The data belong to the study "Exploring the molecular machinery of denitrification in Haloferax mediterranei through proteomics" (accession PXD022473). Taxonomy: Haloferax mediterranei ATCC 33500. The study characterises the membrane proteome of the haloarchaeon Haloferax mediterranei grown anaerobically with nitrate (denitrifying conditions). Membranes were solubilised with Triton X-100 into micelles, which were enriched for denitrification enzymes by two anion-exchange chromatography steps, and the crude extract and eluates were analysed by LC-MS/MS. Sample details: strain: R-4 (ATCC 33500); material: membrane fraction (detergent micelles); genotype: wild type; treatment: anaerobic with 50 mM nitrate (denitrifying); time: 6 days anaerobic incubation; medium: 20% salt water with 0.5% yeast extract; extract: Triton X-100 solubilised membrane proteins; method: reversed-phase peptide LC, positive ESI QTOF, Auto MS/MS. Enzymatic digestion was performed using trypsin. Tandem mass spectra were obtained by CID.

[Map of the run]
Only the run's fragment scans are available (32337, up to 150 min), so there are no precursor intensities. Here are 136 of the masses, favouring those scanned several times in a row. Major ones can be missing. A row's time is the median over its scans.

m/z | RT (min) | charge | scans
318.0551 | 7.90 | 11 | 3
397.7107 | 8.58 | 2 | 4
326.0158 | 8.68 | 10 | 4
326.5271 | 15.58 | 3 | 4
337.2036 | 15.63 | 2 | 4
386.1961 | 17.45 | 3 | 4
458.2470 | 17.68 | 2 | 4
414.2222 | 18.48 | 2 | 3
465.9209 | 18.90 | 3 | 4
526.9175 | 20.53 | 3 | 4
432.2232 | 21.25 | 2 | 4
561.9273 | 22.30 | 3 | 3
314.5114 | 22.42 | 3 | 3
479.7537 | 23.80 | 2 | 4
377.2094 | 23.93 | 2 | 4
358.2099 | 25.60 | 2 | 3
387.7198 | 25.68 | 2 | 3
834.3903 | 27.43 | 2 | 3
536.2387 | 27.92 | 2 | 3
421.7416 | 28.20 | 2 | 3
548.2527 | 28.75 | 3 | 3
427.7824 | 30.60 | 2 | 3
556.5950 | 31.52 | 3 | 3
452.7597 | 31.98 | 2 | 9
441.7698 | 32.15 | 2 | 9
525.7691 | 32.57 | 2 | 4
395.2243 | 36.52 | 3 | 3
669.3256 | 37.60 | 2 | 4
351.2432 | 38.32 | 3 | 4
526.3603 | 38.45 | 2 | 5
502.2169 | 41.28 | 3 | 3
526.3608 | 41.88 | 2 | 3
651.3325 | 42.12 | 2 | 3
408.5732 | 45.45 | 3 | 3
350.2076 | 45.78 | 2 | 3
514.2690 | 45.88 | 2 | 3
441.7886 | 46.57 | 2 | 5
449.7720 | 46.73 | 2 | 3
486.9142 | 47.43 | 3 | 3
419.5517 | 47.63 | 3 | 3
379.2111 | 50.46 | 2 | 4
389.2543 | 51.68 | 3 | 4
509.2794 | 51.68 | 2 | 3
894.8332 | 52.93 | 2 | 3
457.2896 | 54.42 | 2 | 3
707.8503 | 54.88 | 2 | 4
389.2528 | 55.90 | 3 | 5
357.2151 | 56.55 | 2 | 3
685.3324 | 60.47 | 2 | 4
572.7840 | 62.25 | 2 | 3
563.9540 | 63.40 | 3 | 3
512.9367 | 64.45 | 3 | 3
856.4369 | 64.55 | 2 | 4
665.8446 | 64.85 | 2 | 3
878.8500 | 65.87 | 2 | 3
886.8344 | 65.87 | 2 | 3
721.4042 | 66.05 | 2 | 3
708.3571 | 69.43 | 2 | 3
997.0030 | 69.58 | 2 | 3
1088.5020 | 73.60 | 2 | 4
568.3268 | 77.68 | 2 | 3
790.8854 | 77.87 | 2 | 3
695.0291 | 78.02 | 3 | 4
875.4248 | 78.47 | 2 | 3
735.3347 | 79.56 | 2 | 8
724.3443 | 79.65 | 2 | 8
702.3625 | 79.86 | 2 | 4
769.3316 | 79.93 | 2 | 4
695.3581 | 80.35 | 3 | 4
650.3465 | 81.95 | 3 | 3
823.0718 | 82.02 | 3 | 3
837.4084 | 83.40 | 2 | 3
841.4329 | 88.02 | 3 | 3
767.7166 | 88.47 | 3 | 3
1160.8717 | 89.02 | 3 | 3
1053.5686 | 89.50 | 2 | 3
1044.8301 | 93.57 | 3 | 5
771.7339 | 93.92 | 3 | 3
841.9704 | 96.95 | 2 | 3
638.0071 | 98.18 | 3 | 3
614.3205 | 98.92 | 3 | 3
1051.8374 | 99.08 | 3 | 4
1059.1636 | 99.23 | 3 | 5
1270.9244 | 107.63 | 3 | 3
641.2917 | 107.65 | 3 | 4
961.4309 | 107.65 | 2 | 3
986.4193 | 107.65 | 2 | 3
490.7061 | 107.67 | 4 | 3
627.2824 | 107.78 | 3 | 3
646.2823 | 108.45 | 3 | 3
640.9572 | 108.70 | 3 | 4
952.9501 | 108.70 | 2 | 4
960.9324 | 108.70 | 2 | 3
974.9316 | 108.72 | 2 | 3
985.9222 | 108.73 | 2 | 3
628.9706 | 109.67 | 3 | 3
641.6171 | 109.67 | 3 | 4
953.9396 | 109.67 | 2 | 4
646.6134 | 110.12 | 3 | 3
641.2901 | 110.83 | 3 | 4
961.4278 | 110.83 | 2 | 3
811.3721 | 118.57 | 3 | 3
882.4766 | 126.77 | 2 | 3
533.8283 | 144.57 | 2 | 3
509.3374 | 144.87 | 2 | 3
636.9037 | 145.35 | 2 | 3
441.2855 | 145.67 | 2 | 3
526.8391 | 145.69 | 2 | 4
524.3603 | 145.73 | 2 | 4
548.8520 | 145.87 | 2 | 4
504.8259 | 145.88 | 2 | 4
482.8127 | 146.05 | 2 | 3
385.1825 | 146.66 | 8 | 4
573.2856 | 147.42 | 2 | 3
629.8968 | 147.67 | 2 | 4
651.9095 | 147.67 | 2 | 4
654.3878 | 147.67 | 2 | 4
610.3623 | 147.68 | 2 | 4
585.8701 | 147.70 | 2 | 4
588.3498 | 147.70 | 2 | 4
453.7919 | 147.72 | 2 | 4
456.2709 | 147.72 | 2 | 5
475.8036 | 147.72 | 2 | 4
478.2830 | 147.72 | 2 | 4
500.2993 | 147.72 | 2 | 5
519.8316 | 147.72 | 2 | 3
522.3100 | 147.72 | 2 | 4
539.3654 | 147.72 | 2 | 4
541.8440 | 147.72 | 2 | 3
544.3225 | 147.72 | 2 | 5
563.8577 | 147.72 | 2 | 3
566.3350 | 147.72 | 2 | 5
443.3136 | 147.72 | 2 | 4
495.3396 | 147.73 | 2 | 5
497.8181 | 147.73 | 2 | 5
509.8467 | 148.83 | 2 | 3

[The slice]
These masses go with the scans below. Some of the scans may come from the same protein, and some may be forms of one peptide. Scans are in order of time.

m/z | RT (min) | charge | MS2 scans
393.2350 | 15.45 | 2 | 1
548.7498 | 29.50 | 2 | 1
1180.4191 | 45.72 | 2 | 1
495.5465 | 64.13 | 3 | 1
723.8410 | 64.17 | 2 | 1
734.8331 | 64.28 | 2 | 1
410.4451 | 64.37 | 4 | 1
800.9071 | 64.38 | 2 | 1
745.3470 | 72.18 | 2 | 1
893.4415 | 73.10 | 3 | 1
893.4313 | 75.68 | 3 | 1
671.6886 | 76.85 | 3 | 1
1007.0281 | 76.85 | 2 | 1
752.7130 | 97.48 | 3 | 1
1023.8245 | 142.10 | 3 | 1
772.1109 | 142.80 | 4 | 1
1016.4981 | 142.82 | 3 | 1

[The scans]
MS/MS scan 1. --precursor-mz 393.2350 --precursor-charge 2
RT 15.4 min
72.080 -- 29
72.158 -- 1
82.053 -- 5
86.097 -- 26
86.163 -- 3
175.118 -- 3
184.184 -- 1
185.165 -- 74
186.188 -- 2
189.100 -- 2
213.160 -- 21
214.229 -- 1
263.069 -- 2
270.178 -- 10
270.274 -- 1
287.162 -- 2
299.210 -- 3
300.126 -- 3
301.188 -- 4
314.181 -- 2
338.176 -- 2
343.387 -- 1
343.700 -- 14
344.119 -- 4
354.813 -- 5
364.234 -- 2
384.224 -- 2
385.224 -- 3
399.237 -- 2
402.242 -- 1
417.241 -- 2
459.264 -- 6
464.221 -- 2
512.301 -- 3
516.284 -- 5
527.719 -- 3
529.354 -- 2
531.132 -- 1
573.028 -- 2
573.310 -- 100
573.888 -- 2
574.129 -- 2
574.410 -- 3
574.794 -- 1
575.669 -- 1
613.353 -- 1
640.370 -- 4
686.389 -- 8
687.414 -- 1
Suggested sequence: VIGGGQVR
Chance of being right: 0.99
Fragment assignments:
72.08 → immonium V
86.10 → immonium L/I
175.12 → y1
185.17 → a2
213.16 → b2
270.18 → b3
287.16 → y6(2+)
343.70 → y7(2+)
384.22 → b5
385.22 → y3-NH3
402.24 → y3
459.26 → y4
516.28 → y5
573.31 → y6
686.39 → y7

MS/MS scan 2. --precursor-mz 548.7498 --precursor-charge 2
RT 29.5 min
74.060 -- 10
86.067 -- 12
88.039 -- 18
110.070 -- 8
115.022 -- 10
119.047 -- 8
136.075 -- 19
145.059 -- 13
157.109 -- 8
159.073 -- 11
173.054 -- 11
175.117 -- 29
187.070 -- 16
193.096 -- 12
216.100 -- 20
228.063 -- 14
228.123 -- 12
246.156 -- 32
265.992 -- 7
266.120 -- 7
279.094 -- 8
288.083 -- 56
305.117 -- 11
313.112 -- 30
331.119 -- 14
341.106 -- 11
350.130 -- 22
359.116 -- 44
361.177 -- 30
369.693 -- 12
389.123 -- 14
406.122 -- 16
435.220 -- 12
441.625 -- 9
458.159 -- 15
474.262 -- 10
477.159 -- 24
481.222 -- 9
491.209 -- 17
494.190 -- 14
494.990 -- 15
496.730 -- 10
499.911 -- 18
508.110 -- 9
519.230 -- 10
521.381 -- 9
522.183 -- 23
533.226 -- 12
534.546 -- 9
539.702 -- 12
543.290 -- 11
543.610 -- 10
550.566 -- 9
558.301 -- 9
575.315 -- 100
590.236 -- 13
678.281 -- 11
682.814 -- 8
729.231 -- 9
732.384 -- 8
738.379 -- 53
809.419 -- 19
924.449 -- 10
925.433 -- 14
Suggested sequence: DGDAYTIDAR
Chance of being right: 0.99
Fragment assignments:
74.06 → immonium T
88.04 → a1
136.08 → immonium Y
145.06 → a2
157.11 → y1-H2O
173.05 → b2
175.12 → y1
187.07 → internal DA
246.16 → y2
288.08 → b3
341.11 → b4-H2O
359.12 → b4
361.18 → y3
369.69 → y6(2+)
474.26 → y4
494.19 → a5
522.18 → b5
575.32 → y5
738.38 → y6
809.42 → y7
924.45 → y8

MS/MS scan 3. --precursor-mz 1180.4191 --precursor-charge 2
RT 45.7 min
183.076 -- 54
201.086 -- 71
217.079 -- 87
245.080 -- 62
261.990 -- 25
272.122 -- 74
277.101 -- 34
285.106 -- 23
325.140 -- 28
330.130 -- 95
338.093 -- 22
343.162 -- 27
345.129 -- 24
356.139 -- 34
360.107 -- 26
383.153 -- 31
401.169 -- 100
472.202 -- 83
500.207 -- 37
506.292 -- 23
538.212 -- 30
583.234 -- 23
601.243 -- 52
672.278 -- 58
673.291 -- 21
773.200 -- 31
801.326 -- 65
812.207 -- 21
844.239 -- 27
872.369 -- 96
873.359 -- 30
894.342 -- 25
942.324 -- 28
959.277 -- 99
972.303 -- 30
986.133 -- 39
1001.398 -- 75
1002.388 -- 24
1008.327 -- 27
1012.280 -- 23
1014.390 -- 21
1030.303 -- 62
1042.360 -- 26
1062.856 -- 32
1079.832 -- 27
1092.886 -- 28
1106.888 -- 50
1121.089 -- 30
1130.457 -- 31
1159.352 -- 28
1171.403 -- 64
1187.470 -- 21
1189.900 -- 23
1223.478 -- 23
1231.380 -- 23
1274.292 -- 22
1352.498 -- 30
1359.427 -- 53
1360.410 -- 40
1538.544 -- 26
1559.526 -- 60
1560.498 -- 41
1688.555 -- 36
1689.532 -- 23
Suggested sequence: AEEAAEAEAEEAEADADEDDEE, carrying a sodium ion in place of a proton (+21.982 Da) at an undetermined site
Chance of being right: 0.90
Fragment assignments:
183.08 → b2-H2O
201.09 → b2
272.12 → internal EAA
277.10 → y2
330.13 → b3
343.16 → internal AAEA
383.15 → b4-H2O
401.17 → b4
472.20 → b5
583.23 → b6-H2O
601.24 → b6
672.28 → b7
773.20 → y6
801.33 → b8
844.24 → y7
872.37 → b9
959.28 → y8
1001.40 → b10
1012.28 → y9-H2O
1030.30 → y9
1130.46 → b11
1159.35 → y10
1171.40 → p-H2O(2+)
1359.43 → y12
1559.53 → y14
1688.56 → y15

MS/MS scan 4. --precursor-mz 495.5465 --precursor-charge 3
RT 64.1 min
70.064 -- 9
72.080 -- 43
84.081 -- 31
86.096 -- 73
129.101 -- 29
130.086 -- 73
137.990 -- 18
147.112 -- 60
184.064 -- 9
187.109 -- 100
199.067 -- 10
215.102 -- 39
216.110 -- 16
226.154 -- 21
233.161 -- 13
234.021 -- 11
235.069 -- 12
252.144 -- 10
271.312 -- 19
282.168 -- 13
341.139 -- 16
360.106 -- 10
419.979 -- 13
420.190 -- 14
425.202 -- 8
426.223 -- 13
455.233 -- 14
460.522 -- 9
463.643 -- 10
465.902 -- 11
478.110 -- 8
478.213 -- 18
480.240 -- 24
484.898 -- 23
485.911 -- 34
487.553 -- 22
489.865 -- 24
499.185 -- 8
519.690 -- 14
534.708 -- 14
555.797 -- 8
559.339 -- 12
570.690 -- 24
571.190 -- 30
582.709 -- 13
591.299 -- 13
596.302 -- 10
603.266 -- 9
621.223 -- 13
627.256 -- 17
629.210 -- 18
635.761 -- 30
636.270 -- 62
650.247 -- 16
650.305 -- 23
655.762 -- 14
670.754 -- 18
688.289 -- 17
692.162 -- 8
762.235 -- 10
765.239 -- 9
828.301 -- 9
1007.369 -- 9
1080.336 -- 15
Suggested sequence: DVAEDGWDVDVVK with a calcium ion in place of two protons (+37.947 Da) (unlocalised)
Chance of being right: 0.40
Fragment assignments:
72.08 → immonium V
84.08 → immonium K-NH3
129.10 → y1-H2O
130.09 → y1-NH3
147.11 → y1
187.11 → a2
215.10 → b2
478.21 → y8(2+)
489.87 → p-NH3(3+)
559.34 → y5
627.26 → y11-NH3(2+)
635.76 → y11(2+)

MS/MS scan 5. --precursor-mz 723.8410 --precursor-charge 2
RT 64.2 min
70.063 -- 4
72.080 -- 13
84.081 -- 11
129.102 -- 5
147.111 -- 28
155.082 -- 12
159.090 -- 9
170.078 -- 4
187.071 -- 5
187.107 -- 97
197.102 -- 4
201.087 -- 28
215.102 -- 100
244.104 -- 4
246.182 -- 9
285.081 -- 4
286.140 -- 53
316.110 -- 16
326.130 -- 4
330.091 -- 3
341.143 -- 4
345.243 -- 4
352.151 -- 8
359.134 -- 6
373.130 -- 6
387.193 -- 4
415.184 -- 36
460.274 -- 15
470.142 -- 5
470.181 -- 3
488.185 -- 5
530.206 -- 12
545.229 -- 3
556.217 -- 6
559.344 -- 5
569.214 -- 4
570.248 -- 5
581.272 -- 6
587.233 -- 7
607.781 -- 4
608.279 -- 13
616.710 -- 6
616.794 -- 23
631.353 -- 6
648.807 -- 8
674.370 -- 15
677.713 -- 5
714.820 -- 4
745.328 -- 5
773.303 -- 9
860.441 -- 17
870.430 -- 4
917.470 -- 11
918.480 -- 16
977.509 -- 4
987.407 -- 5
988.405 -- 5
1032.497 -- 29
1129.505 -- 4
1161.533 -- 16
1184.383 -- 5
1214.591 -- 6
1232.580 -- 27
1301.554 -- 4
Suggested sequence: DVAEDGWDVDVVK
Chance of being right: 0.99
Fragment assignments:
72.08 → immonium V
84.08 → immonium K-NH3
129.10 → y1-H2O
147.11 → y1
159.09 → immonium W
187.11 → a2
201.09 → internal AE
215.10 → b2
246.18 → y2
286.14 → b3
345.24 → y3
359.13 → internal DGW
415.18 → b4
460.27 → y4
530.21 → b5
559.34 → y5
569.21 → b6-H2O
581.27 → y10(2+)
587.23 → b6
607.78 → y11-H2O(2+)
608.28 → y11-NH3(2+)
616.79 → y11(2+)
674.37 → y6
773.30 → b7
860.44 → y7
917.47 → y8
987.41 → b9
988.41 → b9+i
1032.50 → y9
1161.53 → y10
1214.59 → y11-H2O
1232.58 → y11

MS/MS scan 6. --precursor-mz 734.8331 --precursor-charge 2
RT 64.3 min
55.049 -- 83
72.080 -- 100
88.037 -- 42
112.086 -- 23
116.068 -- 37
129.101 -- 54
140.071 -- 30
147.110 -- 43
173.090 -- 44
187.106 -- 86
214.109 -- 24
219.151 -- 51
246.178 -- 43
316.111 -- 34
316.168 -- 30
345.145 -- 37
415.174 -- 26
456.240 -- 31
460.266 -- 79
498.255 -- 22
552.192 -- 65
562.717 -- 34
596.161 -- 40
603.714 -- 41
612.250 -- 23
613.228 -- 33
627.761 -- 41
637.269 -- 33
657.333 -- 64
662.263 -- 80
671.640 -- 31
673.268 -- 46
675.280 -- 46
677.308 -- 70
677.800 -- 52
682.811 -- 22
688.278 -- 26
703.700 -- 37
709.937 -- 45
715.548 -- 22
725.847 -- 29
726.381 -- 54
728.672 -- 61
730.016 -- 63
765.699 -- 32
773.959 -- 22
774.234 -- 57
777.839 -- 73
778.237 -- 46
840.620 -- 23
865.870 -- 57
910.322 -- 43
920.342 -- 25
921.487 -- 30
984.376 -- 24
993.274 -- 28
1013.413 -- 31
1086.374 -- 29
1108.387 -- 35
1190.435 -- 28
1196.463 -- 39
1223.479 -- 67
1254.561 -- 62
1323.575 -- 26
Relative to scan 5, the neutral mass is about 21.98 Da heavier. Shared peaks include scan 5's b4 and y2. Moved by the same mass: that scan's b5 to 552.19, y11 to 1254.56.
Suggested sequence: DVAEDGWDVDVVK, carrying a sodium ion in place of a proton (+21.982 Da) at an undetermined site
Chance of being right: 0.90
Fragment assignments:
72.08 → immonium V
129.10 → y1-H2O
187.11 → a2
246.18 → y2
415.17 → b4
552.19 → b5
657.33 → y6-NH3
677.31 → y12(2+)
910.32 → b8
1223.48 → b11
1254.56 → y11

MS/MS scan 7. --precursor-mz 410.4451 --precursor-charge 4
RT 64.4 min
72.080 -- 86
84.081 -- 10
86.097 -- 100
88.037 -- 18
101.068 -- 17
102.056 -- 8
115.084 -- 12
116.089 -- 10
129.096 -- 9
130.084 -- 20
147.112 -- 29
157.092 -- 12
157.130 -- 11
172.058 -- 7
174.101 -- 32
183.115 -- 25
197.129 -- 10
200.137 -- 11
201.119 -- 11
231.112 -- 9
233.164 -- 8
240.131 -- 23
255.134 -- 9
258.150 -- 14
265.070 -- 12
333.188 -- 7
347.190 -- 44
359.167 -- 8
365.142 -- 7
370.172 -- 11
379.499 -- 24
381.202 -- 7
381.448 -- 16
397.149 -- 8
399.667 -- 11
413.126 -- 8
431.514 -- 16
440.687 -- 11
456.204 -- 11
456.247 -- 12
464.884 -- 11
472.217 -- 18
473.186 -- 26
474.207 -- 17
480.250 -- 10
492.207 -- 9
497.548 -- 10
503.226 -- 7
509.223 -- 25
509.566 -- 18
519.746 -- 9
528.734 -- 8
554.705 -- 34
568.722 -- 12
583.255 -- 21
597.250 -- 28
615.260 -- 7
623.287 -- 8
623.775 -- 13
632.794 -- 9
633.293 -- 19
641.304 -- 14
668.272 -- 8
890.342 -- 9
Suggested sequence: LDEDAALLAADGVAEK with a calcium ion in place of two protons (+37.947 Da); the site is not settled
Chance of being right: 0.40
Fragment assignments:
72.08 → immonium V
84.08 → immonium K-NH3
86.10 → immonium L/I
88.04 → immonium D
102.06 → immonium E
147.11 → y1
174.10 → y3(2+)
258.15 → y2-H2O
347.19 → y3
399.67 → y8(2+)
456.20 → y9(2+)
473.19 → b4
597.25 → b6-H2O
615.26 → b6
632.79 → y13-NH3(2+)
641.30 → y13(2+)

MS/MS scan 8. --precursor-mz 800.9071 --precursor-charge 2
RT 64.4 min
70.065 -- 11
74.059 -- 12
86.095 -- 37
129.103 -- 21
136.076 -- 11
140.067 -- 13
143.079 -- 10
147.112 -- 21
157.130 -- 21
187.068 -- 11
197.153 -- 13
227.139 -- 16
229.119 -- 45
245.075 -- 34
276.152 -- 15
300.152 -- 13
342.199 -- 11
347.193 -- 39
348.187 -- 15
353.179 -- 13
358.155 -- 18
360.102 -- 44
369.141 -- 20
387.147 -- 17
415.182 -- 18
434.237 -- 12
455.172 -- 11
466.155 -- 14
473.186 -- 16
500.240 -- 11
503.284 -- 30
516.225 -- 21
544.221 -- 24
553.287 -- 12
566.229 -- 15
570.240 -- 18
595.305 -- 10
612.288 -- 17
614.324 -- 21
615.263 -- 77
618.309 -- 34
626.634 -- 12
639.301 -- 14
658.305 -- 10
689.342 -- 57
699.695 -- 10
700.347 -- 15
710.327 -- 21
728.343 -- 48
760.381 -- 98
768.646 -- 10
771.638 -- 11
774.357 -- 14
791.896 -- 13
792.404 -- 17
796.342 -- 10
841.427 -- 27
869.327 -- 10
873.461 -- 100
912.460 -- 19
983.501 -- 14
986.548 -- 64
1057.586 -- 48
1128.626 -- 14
Suggested sequence: LDEDAALLAADGVAEK
Chance of being right: 0.99
Fragment assignments:
86.10 → immonium L/I
129.10 → y1-H2O
143.08 → internal AA
147.11 → y1
229.12 → b2
245.08 → internal DE
276.15 → y2
300.15 → internal VAE
347.19 → y3
358.16 → b3
360.10 → internal DED
387.15 → internal EDAA
455.17 → b4-H2O
473.19 → b4
503.28 → y5
516.23 → a5
544.22 → b5
615.26 → b6
618.31 → y6
689.34 → y7
700.35 → a7
710.33 → b7-H2O
728.34 → b7
760.38 → y8
791.90 → p-H2O(2+)
792.40 → p-NH3(2+)
841.43 → b8
873.46 → y9
912.46 → b9
983.50 → b10
986.55 → y10
1057.59 → y11
1128.63 → y12

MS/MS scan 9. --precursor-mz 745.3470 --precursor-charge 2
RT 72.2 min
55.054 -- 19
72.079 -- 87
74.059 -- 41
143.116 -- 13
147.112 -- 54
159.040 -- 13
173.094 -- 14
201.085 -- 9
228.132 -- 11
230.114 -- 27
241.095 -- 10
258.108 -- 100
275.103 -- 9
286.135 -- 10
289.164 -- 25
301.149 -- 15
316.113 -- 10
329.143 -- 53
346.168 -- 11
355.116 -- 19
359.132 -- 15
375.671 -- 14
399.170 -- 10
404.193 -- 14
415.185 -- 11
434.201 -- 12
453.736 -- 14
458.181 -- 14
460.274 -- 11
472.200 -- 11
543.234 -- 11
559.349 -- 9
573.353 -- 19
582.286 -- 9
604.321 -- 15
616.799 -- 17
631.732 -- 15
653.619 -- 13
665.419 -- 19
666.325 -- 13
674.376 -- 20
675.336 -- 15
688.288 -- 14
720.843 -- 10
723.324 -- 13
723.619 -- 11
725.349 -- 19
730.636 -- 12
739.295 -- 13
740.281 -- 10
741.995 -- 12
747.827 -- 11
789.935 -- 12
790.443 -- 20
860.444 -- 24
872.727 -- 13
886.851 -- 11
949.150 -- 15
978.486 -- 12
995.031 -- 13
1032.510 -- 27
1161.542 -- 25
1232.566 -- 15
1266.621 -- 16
Relative to scan 5, this peptide measures about 43.01 Da heavier. The peaks in common include that scan's y4, y5, y6, y7, y9, y10, y11 and y11(2+). Moved by the same mass: that scan's b2 to 258.11, b3 to 329.14.
Suggested sequence: (+43.01)-DVAEDGWDVDVVK
Chance of being right: 0.90
Fragment assignments:
72.08 → immonium V
147.11 → y1
159.04 → b1
201.09 → internal AE
230.11 → a2
258.11 → b2
301.15 → a3
316.11 → internal AED
329.14 → b3
359.13 → internal DGW
458.18 → b4
460.27 → y4
559.35 → y5
616.80 → y11(2+)
666.33 → y12(2+)
674.38 → y6
860.44 → y7
1032.51 → y9
1161.54 → y10
1232.57 → y11

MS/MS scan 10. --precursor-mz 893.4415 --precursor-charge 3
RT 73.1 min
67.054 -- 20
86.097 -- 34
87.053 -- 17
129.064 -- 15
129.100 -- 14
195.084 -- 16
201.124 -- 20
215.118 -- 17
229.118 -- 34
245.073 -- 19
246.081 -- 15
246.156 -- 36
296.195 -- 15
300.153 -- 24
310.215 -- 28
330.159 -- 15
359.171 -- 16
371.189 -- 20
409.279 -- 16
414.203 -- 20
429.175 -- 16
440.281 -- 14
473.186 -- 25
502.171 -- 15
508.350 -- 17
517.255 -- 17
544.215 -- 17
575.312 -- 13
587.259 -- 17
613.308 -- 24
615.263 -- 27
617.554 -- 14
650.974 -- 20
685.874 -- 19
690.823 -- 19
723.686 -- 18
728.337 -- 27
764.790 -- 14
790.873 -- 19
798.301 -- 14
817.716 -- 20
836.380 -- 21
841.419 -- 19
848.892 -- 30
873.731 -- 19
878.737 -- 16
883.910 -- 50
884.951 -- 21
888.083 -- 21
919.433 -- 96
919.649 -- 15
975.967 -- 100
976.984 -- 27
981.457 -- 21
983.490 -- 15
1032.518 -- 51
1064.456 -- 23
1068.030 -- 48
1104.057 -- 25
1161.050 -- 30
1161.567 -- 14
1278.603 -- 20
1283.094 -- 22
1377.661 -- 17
Against scan 8, this peptide measures about 1077.50 Da heavier. The peaks in common include scan 8's b2, b4, b5, b6, b7, b8 and b10.
Suggested sequence: LDEDAALLAADGVAEKDGDAYTIDAR
Chance of being right: 0.90
Fragment assignments:
86.10 → immonium L/I
201.12 → a2
229.12 → b2
246.16 → y2
300.15 → internal VAE
330.16 → a3
371.19 → internal DAAL
473.19 → b4
544.22 → b5
575.31 → y5
615.26 → b6
728.34 → b7
790.87 → y15(2+)
841.42 → b8
883.91 → y17(2+)
919.43 → y18(2+)
975.97 → y19(2+)
981.46 → y9
983.49 → b10
1032.52 → y20(2+)
1068.03 → y21(2+)
1161.05 → y23(2+)
1283.09 → y25(2+)

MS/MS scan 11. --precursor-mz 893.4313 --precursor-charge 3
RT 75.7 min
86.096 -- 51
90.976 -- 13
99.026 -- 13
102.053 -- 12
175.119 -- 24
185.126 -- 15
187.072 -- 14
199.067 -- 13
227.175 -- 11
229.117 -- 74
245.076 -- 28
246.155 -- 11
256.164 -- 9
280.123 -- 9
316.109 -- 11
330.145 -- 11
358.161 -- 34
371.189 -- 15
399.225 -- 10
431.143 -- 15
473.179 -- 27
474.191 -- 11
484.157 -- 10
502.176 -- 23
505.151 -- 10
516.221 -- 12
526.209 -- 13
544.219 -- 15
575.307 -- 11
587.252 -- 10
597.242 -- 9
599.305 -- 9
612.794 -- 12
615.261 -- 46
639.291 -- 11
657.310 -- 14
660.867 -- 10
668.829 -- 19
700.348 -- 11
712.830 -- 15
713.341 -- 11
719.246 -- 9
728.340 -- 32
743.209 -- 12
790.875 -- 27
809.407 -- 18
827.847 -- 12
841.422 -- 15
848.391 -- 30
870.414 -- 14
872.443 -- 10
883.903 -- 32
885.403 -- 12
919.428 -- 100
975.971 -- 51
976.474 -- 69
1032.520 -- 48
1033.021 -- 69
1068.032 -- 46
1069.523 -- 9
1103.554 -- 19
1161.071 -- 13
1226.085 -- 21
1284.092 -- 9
Same precursor as scan 10, but 3 min later. Recurring here: that scan's y5, y15(2+), y17(2+), y18(2+), y19(2+), y20(2+), y21(2+) and y23(2+).
Suggested sequence: LDEDAALLAADGVAEKDGDAYTIDAR
Chance of being right: 0.99
Fragment assignments:
86.10 → immonium L/I
175.12 → y1
185.13 → internal AL
187.07 → internal DA
227.18 → internal LL
229.12 → b2
245.08 → internal DE
246.16 → y2
256.16 → internal AAL
358.16 → b3
371.19 → internal DAAL
473.18 → b4
526.21 → b5-H2O
544.22 → b5
575.31 → y5
597.24 → b6-H2O
612.79 → y11(2+)
615.26 → b6
700.35 → a7
712.83 → y13(2+)
728.34 → b7
790.88 → y15(2+)
809.41 → y7
841.42 → b8
848.39 → y16(2+)
883.90 → y17(2+)
919.43 → y18(2+)
975.97 → y19(2+)
976.47 → y19(2+)+i
1032.52 → y20(2+)
1033.02 → y20(2+)+i
1068.03 → y21(2+)
1103.55 → y22(2+)
1161.07 → y23(2+)

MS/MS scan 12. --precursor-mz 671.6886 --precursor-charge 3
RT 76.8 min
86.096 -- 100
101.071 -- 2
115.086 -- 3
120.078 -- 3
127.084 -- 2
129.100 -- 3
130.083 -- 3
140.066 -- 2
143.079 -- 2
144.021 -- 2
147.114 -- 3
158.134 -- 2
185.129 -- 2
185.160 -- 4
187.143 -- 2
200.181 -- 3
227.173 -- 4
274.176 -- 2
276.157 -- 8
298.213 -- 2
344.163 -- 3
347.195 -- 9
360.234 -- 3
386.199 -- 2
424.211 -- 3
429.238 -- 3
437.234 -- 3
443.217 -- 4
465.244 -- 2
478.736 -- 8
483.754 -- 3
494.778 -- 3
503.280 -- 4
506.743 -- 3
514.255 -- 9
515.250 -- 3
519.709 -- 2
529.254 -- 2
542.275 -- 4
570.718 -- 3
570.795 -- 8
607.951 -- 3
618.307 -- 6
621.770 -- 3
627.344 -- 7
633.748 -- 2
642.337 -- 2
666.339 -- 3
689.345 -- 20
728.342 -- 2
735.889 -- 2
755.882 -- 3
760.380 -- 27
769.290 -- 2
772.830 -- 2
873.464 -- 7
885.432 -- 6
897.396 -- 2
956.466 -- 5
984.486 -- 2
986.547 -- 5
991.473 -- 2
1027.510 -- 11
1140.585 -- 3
Against scan 8, the neutral mass is about 412.24 Da heavier. The peaks in common include that scan's y2, y3, y5, y6, y7, y8, y9 and y10. Shifted by that mass: scan 8's b4 to 885.43 (b7 here), b5 to 956.47 (b8 here), b6 to 1027.51 (b9 here), b7 to 1140.59 (b10 here).
Suggested sequence: (+43.01)-IQKLDEDAALLAADGVAEK
Chance of being right: 0.65
Not ruled out: IQK(+43.01)LDEDAALLAADGVAEK (prob. 0.10)
Fragment assignments, taking the likeliest candidate:
86.10 → immonium L/I
101.07 → immonium Q
115.09 → internal AA-CO
129.10 → a1
143.08 → internal AA
147.11 → y1
185.13 → internal AL
227.17 → internal LL
276.16 → y2
298.21 → internal ALL
347.20 → y3
429.24 → y4-NH3
437.23 → y9(2+)
443.22 → b7(2+)
478.74 → b8(2+)
503.28 → y5
514.26 → b9(2+)
570.80 → b10(2+)
618.31 → y6
627.34 → b11(2+)
689.35 → y7
755.88 → b14(2+)
760.38 → y8
873.46 → y9
885.43 → b7
956.47 → b8
986.55 → y10
1027.51 → b9
1140.59 → b10

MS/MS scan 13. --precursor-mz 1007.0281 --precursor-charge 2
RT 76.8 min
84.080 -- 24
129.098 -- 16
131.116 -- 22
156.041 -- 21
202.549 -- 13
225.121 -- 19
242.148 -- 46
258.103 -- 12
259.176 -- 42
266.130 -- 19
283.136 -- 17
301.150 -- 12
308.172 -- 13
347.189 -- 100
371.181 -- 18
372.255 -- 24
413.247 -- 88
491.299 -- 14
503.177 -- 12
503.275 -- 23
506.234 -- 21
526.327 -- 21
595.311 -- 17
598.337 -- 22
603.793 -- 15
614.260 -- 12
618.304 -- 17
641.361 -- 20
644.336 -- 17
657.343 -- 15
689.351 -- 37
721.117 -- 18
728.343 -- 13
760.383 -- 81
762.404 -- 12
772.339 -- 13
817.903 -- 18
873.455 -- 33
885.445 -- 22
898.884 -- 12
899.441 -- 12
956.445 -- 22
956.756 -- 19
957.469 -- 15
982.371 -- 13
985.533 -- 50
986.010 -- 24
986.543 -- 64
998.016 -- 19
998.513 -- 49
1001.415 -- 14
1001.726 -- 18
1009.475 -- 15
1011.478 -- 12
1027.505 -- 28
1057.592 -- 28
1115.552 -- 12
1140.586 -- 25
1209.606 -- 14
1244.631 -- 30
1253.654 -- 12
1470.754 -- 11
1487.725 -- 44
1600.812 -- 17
Against scan 8, the neutral mass is about 412.24 Da heavier. Recurring here: that scan's y3, y5, y6, y7, y8, y9, y10 and y11. Shifted by that mass: scan 8's b2 to 641.36 (b5 here), b4 to 885.45 (b7 here), b5 to 956.45 (b8 here), b6 to 1027.51 (b9 here), b7 to 1140.59 (b10 here).
Suggested sequence: IQK(+43.01)LDEDAALLAADGVAEK
Chance of being right: 0.90
Fragment assignments:
84.08 → immonium K-NH3
225.12 → b2-NH3
242.15 → b2
347.19 → y3
413.25 → b3
503.28 → y5
526.33 → b4
618.30 → y6
641.36 → b5
689.35 → y7
760.38 → y8
873.46 → y9
885.45 → b7
956.45 → b8
986.54 → y10
998.02 → p-H2O(2+)
998.51 → p-NH3(2+)
1009.48 → b9-H2O
1027.51 → b9
1057.59 → y11
1140.59 → b10
1253.65 → b11
1487.73 → y15
1600.81 → y16

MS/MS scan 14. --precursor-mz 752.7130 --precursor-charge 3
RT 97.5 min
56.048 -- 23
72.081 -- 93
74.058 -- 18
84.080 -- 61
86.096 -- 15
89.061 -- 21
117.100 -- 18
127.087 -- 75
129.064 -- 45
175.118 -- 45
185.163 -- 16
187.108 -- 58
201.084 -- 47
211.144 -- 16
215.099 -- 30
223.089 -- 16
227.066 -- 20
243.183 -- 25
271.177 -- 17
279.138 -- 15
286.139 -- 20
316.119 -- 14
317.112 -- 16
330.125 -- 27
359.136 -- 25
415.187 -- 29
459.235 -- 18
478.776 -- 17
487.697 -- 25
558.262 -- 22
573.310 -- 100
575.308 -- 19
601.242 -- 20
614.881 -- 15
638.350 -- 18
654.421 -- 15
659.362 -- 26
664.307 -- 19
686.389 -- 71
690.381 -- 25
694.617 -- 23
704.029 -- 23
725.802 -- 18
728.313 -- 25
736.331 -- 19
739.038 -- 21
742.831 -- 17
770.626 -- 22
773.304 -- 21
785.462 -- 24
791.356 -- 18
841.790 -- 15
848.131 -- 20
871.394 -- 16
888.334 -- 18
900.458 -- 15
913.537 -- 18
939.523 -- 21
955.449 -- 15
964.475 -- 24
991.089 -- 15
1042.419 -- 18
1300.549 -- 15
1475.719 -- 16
Against scan 5, the neutral mass is about 809.45 Da heavier. The peaks in common include that scan's b2, b3, b4 and b7.
Suggested sequence: DVAEDGWDVDVVK(+43.01)VIGGGQVR
Chance of being right: 0.90
Fragment assignments:
72.08 → immonium V
86.10 → immonium L/I
175.12 → y1
187.11 → a2
215.10 → b2
286.14 → b3
330.13 → internal DVD
415.19 → b4
478.78 → y9(2+)
573.31 → y6
686.39 → y7
736.33 → b13(2+)
773.30 → b7
785.46 → y8
888.33 → b8
939.52 → y9-NH3
1300.55 → b12

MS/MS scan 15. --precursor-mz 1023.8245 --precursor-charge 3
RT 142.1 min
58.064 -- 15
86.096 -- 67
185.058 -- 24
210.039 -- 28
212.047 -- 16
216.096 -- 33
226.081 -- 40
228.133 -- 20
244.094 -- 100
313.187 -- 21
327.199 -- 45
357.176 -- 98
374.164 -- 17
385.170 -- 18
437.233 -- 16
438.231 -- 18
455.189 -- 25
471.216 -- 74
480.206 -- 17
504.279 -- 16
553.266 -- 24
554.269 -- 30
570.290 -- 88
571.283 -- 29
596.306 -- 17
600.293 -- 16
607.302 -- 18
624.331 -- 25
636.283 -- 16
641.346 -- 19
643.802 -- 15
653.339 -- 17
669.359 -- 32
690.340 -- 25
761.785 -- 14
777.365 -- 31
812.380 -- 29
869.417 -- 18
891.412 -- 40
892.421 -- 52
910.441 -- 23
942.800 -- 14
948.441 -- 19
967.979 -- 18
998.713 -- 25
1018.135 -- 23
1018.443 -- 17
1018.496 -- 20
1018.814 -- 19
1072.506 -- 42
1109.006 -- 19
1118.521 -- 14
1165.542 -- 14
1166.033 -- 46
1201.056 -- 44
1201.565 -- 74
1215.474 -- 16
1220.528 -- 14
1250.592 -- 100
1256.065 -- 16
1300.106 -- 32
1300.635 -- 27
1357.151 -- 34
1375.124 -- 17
Suggested sequence: NELNVVADAFTAGAVELIEEAGGSADLSER plus a sodium ion in place of a proton (+21.982 Da), site not determined
Chance of being right: 0.40
Fragment assignments:
86.10 → immonium L/I
216.10 → a2
226.08 → b2-H2O
228.13 → internal LN
244.09 → b2
313.19 → internal NVV
327.20 → internal LNV
357.18 → b3
374.16 → y3-NH3
471.22 → b4
504.28 → y4
553.27 → b5-NH3
570.29 → b5
669.36 → b6
690.34 → y6
777.37 → y7
891.41 → y9
942.80 → y28(3+)
948.44 → y19(2+)
1018.14 → p-NH3(3+)
1072.51 → y21(2+)
1165.54 → y23(2+)
1201.06 → y24(2+)
1201.57 → y24(2+)+i
1220.53 → y12
1250.59 → y25(2+)
1300.11 → y26(2+)
1357.15 → y27(2+)

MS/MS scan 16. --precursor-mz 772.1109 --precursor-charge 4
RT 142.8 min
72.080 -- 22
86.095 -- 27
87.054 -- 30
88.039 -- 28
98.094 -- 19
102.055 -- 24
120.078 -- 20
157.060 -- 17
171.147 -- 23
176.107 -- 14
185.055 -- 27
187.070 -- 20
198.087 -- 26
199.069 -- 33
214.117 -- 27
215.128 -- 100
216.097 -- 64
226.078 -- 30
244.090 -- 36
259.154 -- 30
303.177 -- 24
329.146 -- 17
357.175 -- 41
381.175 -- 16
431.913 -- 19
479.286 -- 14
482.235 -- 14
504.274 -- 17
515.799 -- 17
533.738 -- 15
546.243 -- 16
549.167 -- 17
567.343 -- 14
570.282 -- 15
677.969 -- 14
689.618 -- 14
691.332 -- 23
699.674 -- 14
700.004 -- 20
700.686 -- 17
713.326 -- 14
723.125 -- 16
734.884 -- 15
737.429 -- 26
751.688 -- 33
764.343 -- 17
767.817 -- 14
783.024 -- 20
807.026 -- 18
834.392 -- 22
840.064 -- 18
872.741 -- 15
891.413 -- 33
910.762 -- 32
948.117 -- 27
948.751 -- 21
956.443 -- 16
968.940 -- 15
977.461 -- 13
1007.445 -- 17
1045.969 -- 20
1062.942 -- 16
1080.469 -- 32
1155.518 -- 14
Suggested sequence: NELNVVADAFTAGAVELIEEAGGSADLSER, carrying a calcium ion in place of two protons (+37.947 Da) at an undetermined site
Chance of being right: 0.40
Fragment assignments:
72.08 → immonium V
86.10 → immonium L/I
87.05 → a1
88.04 → immonium D
102.06 → immonium E
120.08 → immonium F
216.10 → a2
226.08 → b2-H2O
244.09 → b2
357.18 → b3
504.27 → y4
546.24 → y11(2+)
570.28 → b5
834.39 → y8
891.41 → y9
956.44 → y19(2+)
1080.47 → y21(2+)

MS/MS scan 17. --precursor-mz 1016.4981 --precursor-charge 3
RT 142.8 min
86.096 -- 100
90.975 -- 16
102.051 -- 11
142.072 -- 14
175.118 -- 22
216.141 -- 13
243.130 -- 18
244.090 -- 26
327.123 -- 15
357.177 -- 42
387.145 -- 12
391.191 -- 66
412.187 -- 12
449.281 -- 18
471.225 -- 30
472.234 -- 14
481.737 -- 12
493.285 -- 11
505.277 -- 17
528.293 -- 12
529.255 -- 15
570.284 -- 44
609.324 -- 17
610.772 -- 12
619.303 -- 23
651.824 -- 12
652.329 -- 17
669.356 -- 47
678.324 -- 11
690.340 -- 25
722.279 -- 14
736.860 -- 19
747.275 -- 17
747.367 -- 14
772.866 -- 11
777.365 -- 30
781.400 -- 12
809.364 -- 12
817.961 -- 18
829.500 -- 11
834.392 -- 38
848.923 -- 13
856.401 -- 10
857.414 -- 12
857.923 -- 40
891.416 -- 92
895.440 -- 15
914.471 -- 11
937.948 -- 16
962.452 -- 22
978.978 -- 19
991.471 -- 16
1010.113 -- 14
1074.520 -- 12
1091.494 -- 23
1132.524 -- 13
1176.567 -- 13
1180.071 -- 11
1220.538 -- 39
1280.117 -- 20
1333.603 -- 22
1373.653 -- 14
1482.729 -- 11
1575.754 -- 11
Suggested sequence: NELNVVADAFTAGAVELIEEAGGSADLSER
Chance of being right: 0.99
Fragment assignments:
86.10 → immonium L/I
175.12 → y1
244.09 → b2
357.18 → b3
391.19 → y3
471.23 → b4
481.74 → y10(2+)
570.28 → b5
610.77 → y12(2+)
619.30 → y5
652.33 → b6-NH3
669.36 → b6
690.34 → y6
777.37 → y7
834.39 → y8
891.42 → y9
962.45 → y10
978.98 → y20-H2O(2+)
1091.49 → y11
1220.54 → y12
1280.12 → y26-H2O(2+)
1333.60 → y13
1373.65 → b14
1575.75 → y15

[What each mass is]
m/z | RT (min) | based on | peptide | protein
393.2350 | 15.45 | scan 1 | VIGGGQVR | rplO
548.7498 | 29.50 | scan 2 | DGDAYTIDAR | rplO
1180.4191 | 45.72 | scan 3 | AEEAAEAEAEEAEADADEDDEE + a sodium ion in place of a proton (+21.982 Da) (site open) | rplO
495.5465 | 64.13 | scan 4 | DVAEDGWDVDVVK, carrying a calcium ion in place of two protons (+37.947 Da) at an undetermined site (only a guess) | rplO, if the peptide is right
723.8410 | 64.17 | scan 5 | DVAEDGWDVDVVK | rplO
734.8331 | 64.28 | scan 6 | DVAEDGWDVDVVK plus a sodium ion in place of a proton (+21.982 Da), site not determined | rplO
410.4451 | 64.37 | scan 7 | LDEDAALLAADGVAEK with a calcium ion in place of two protons (+37.947 Da) (unlocalised) (only a guess) | rplO, if the peptide is right
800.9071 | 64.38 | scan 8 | LDEDAALLAADGVAEK | rplO
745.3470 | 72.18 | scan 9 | (+43.01)-DVAEDGWDVDVVK | rplO
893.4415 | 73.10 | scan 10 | LDEDAALLAADGVAEKDGDAYTIDAR | rplO
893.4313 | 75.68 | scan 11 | LDEDAALLAADGVAEKDGDAYTIDAR | rplO
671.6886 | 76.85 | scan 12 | (+43.01)-IQKLDEDAALLAADGVAEK (uncertain) | rplO, if the peptide is right
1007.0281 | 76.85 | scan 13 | IQK(+43.01)LDEDAALLAADGVAEK | rplO
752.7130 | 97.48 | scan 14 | DVAEDGWDVDVVK(+43.01)VIGGGQVR | rplO
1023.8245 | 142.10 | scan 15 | NELNVVADAFTAGAVELIEEAGGSADLSER plus a sodium ion in place of a proton (+21.982 Da), site not determined (only a guess) | rplO, if the peptide is right
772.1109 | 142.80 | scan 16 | NELNVVADAFTAGAVELIEEAGGSADLSER + a calcium ion in place of two protons (+37.947 Da) (site open) (only a guess) | rplO, if the peptide is right
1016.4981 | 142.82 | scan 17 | NELNVVADAFTAGAVELIEEAGGSADLSER | rplO

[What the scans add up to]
- Scans 1, 2, 3, 5, 6, 8, 9, 10, 11, 13, 14 and 17: 9 peptides of Large ribosomal subunit protein uL15 (rplO, I3R7N7). These scans cover residues 67-168 of its 168 residues. Scans 4, 7, 12, 15 and 16 may belong here too.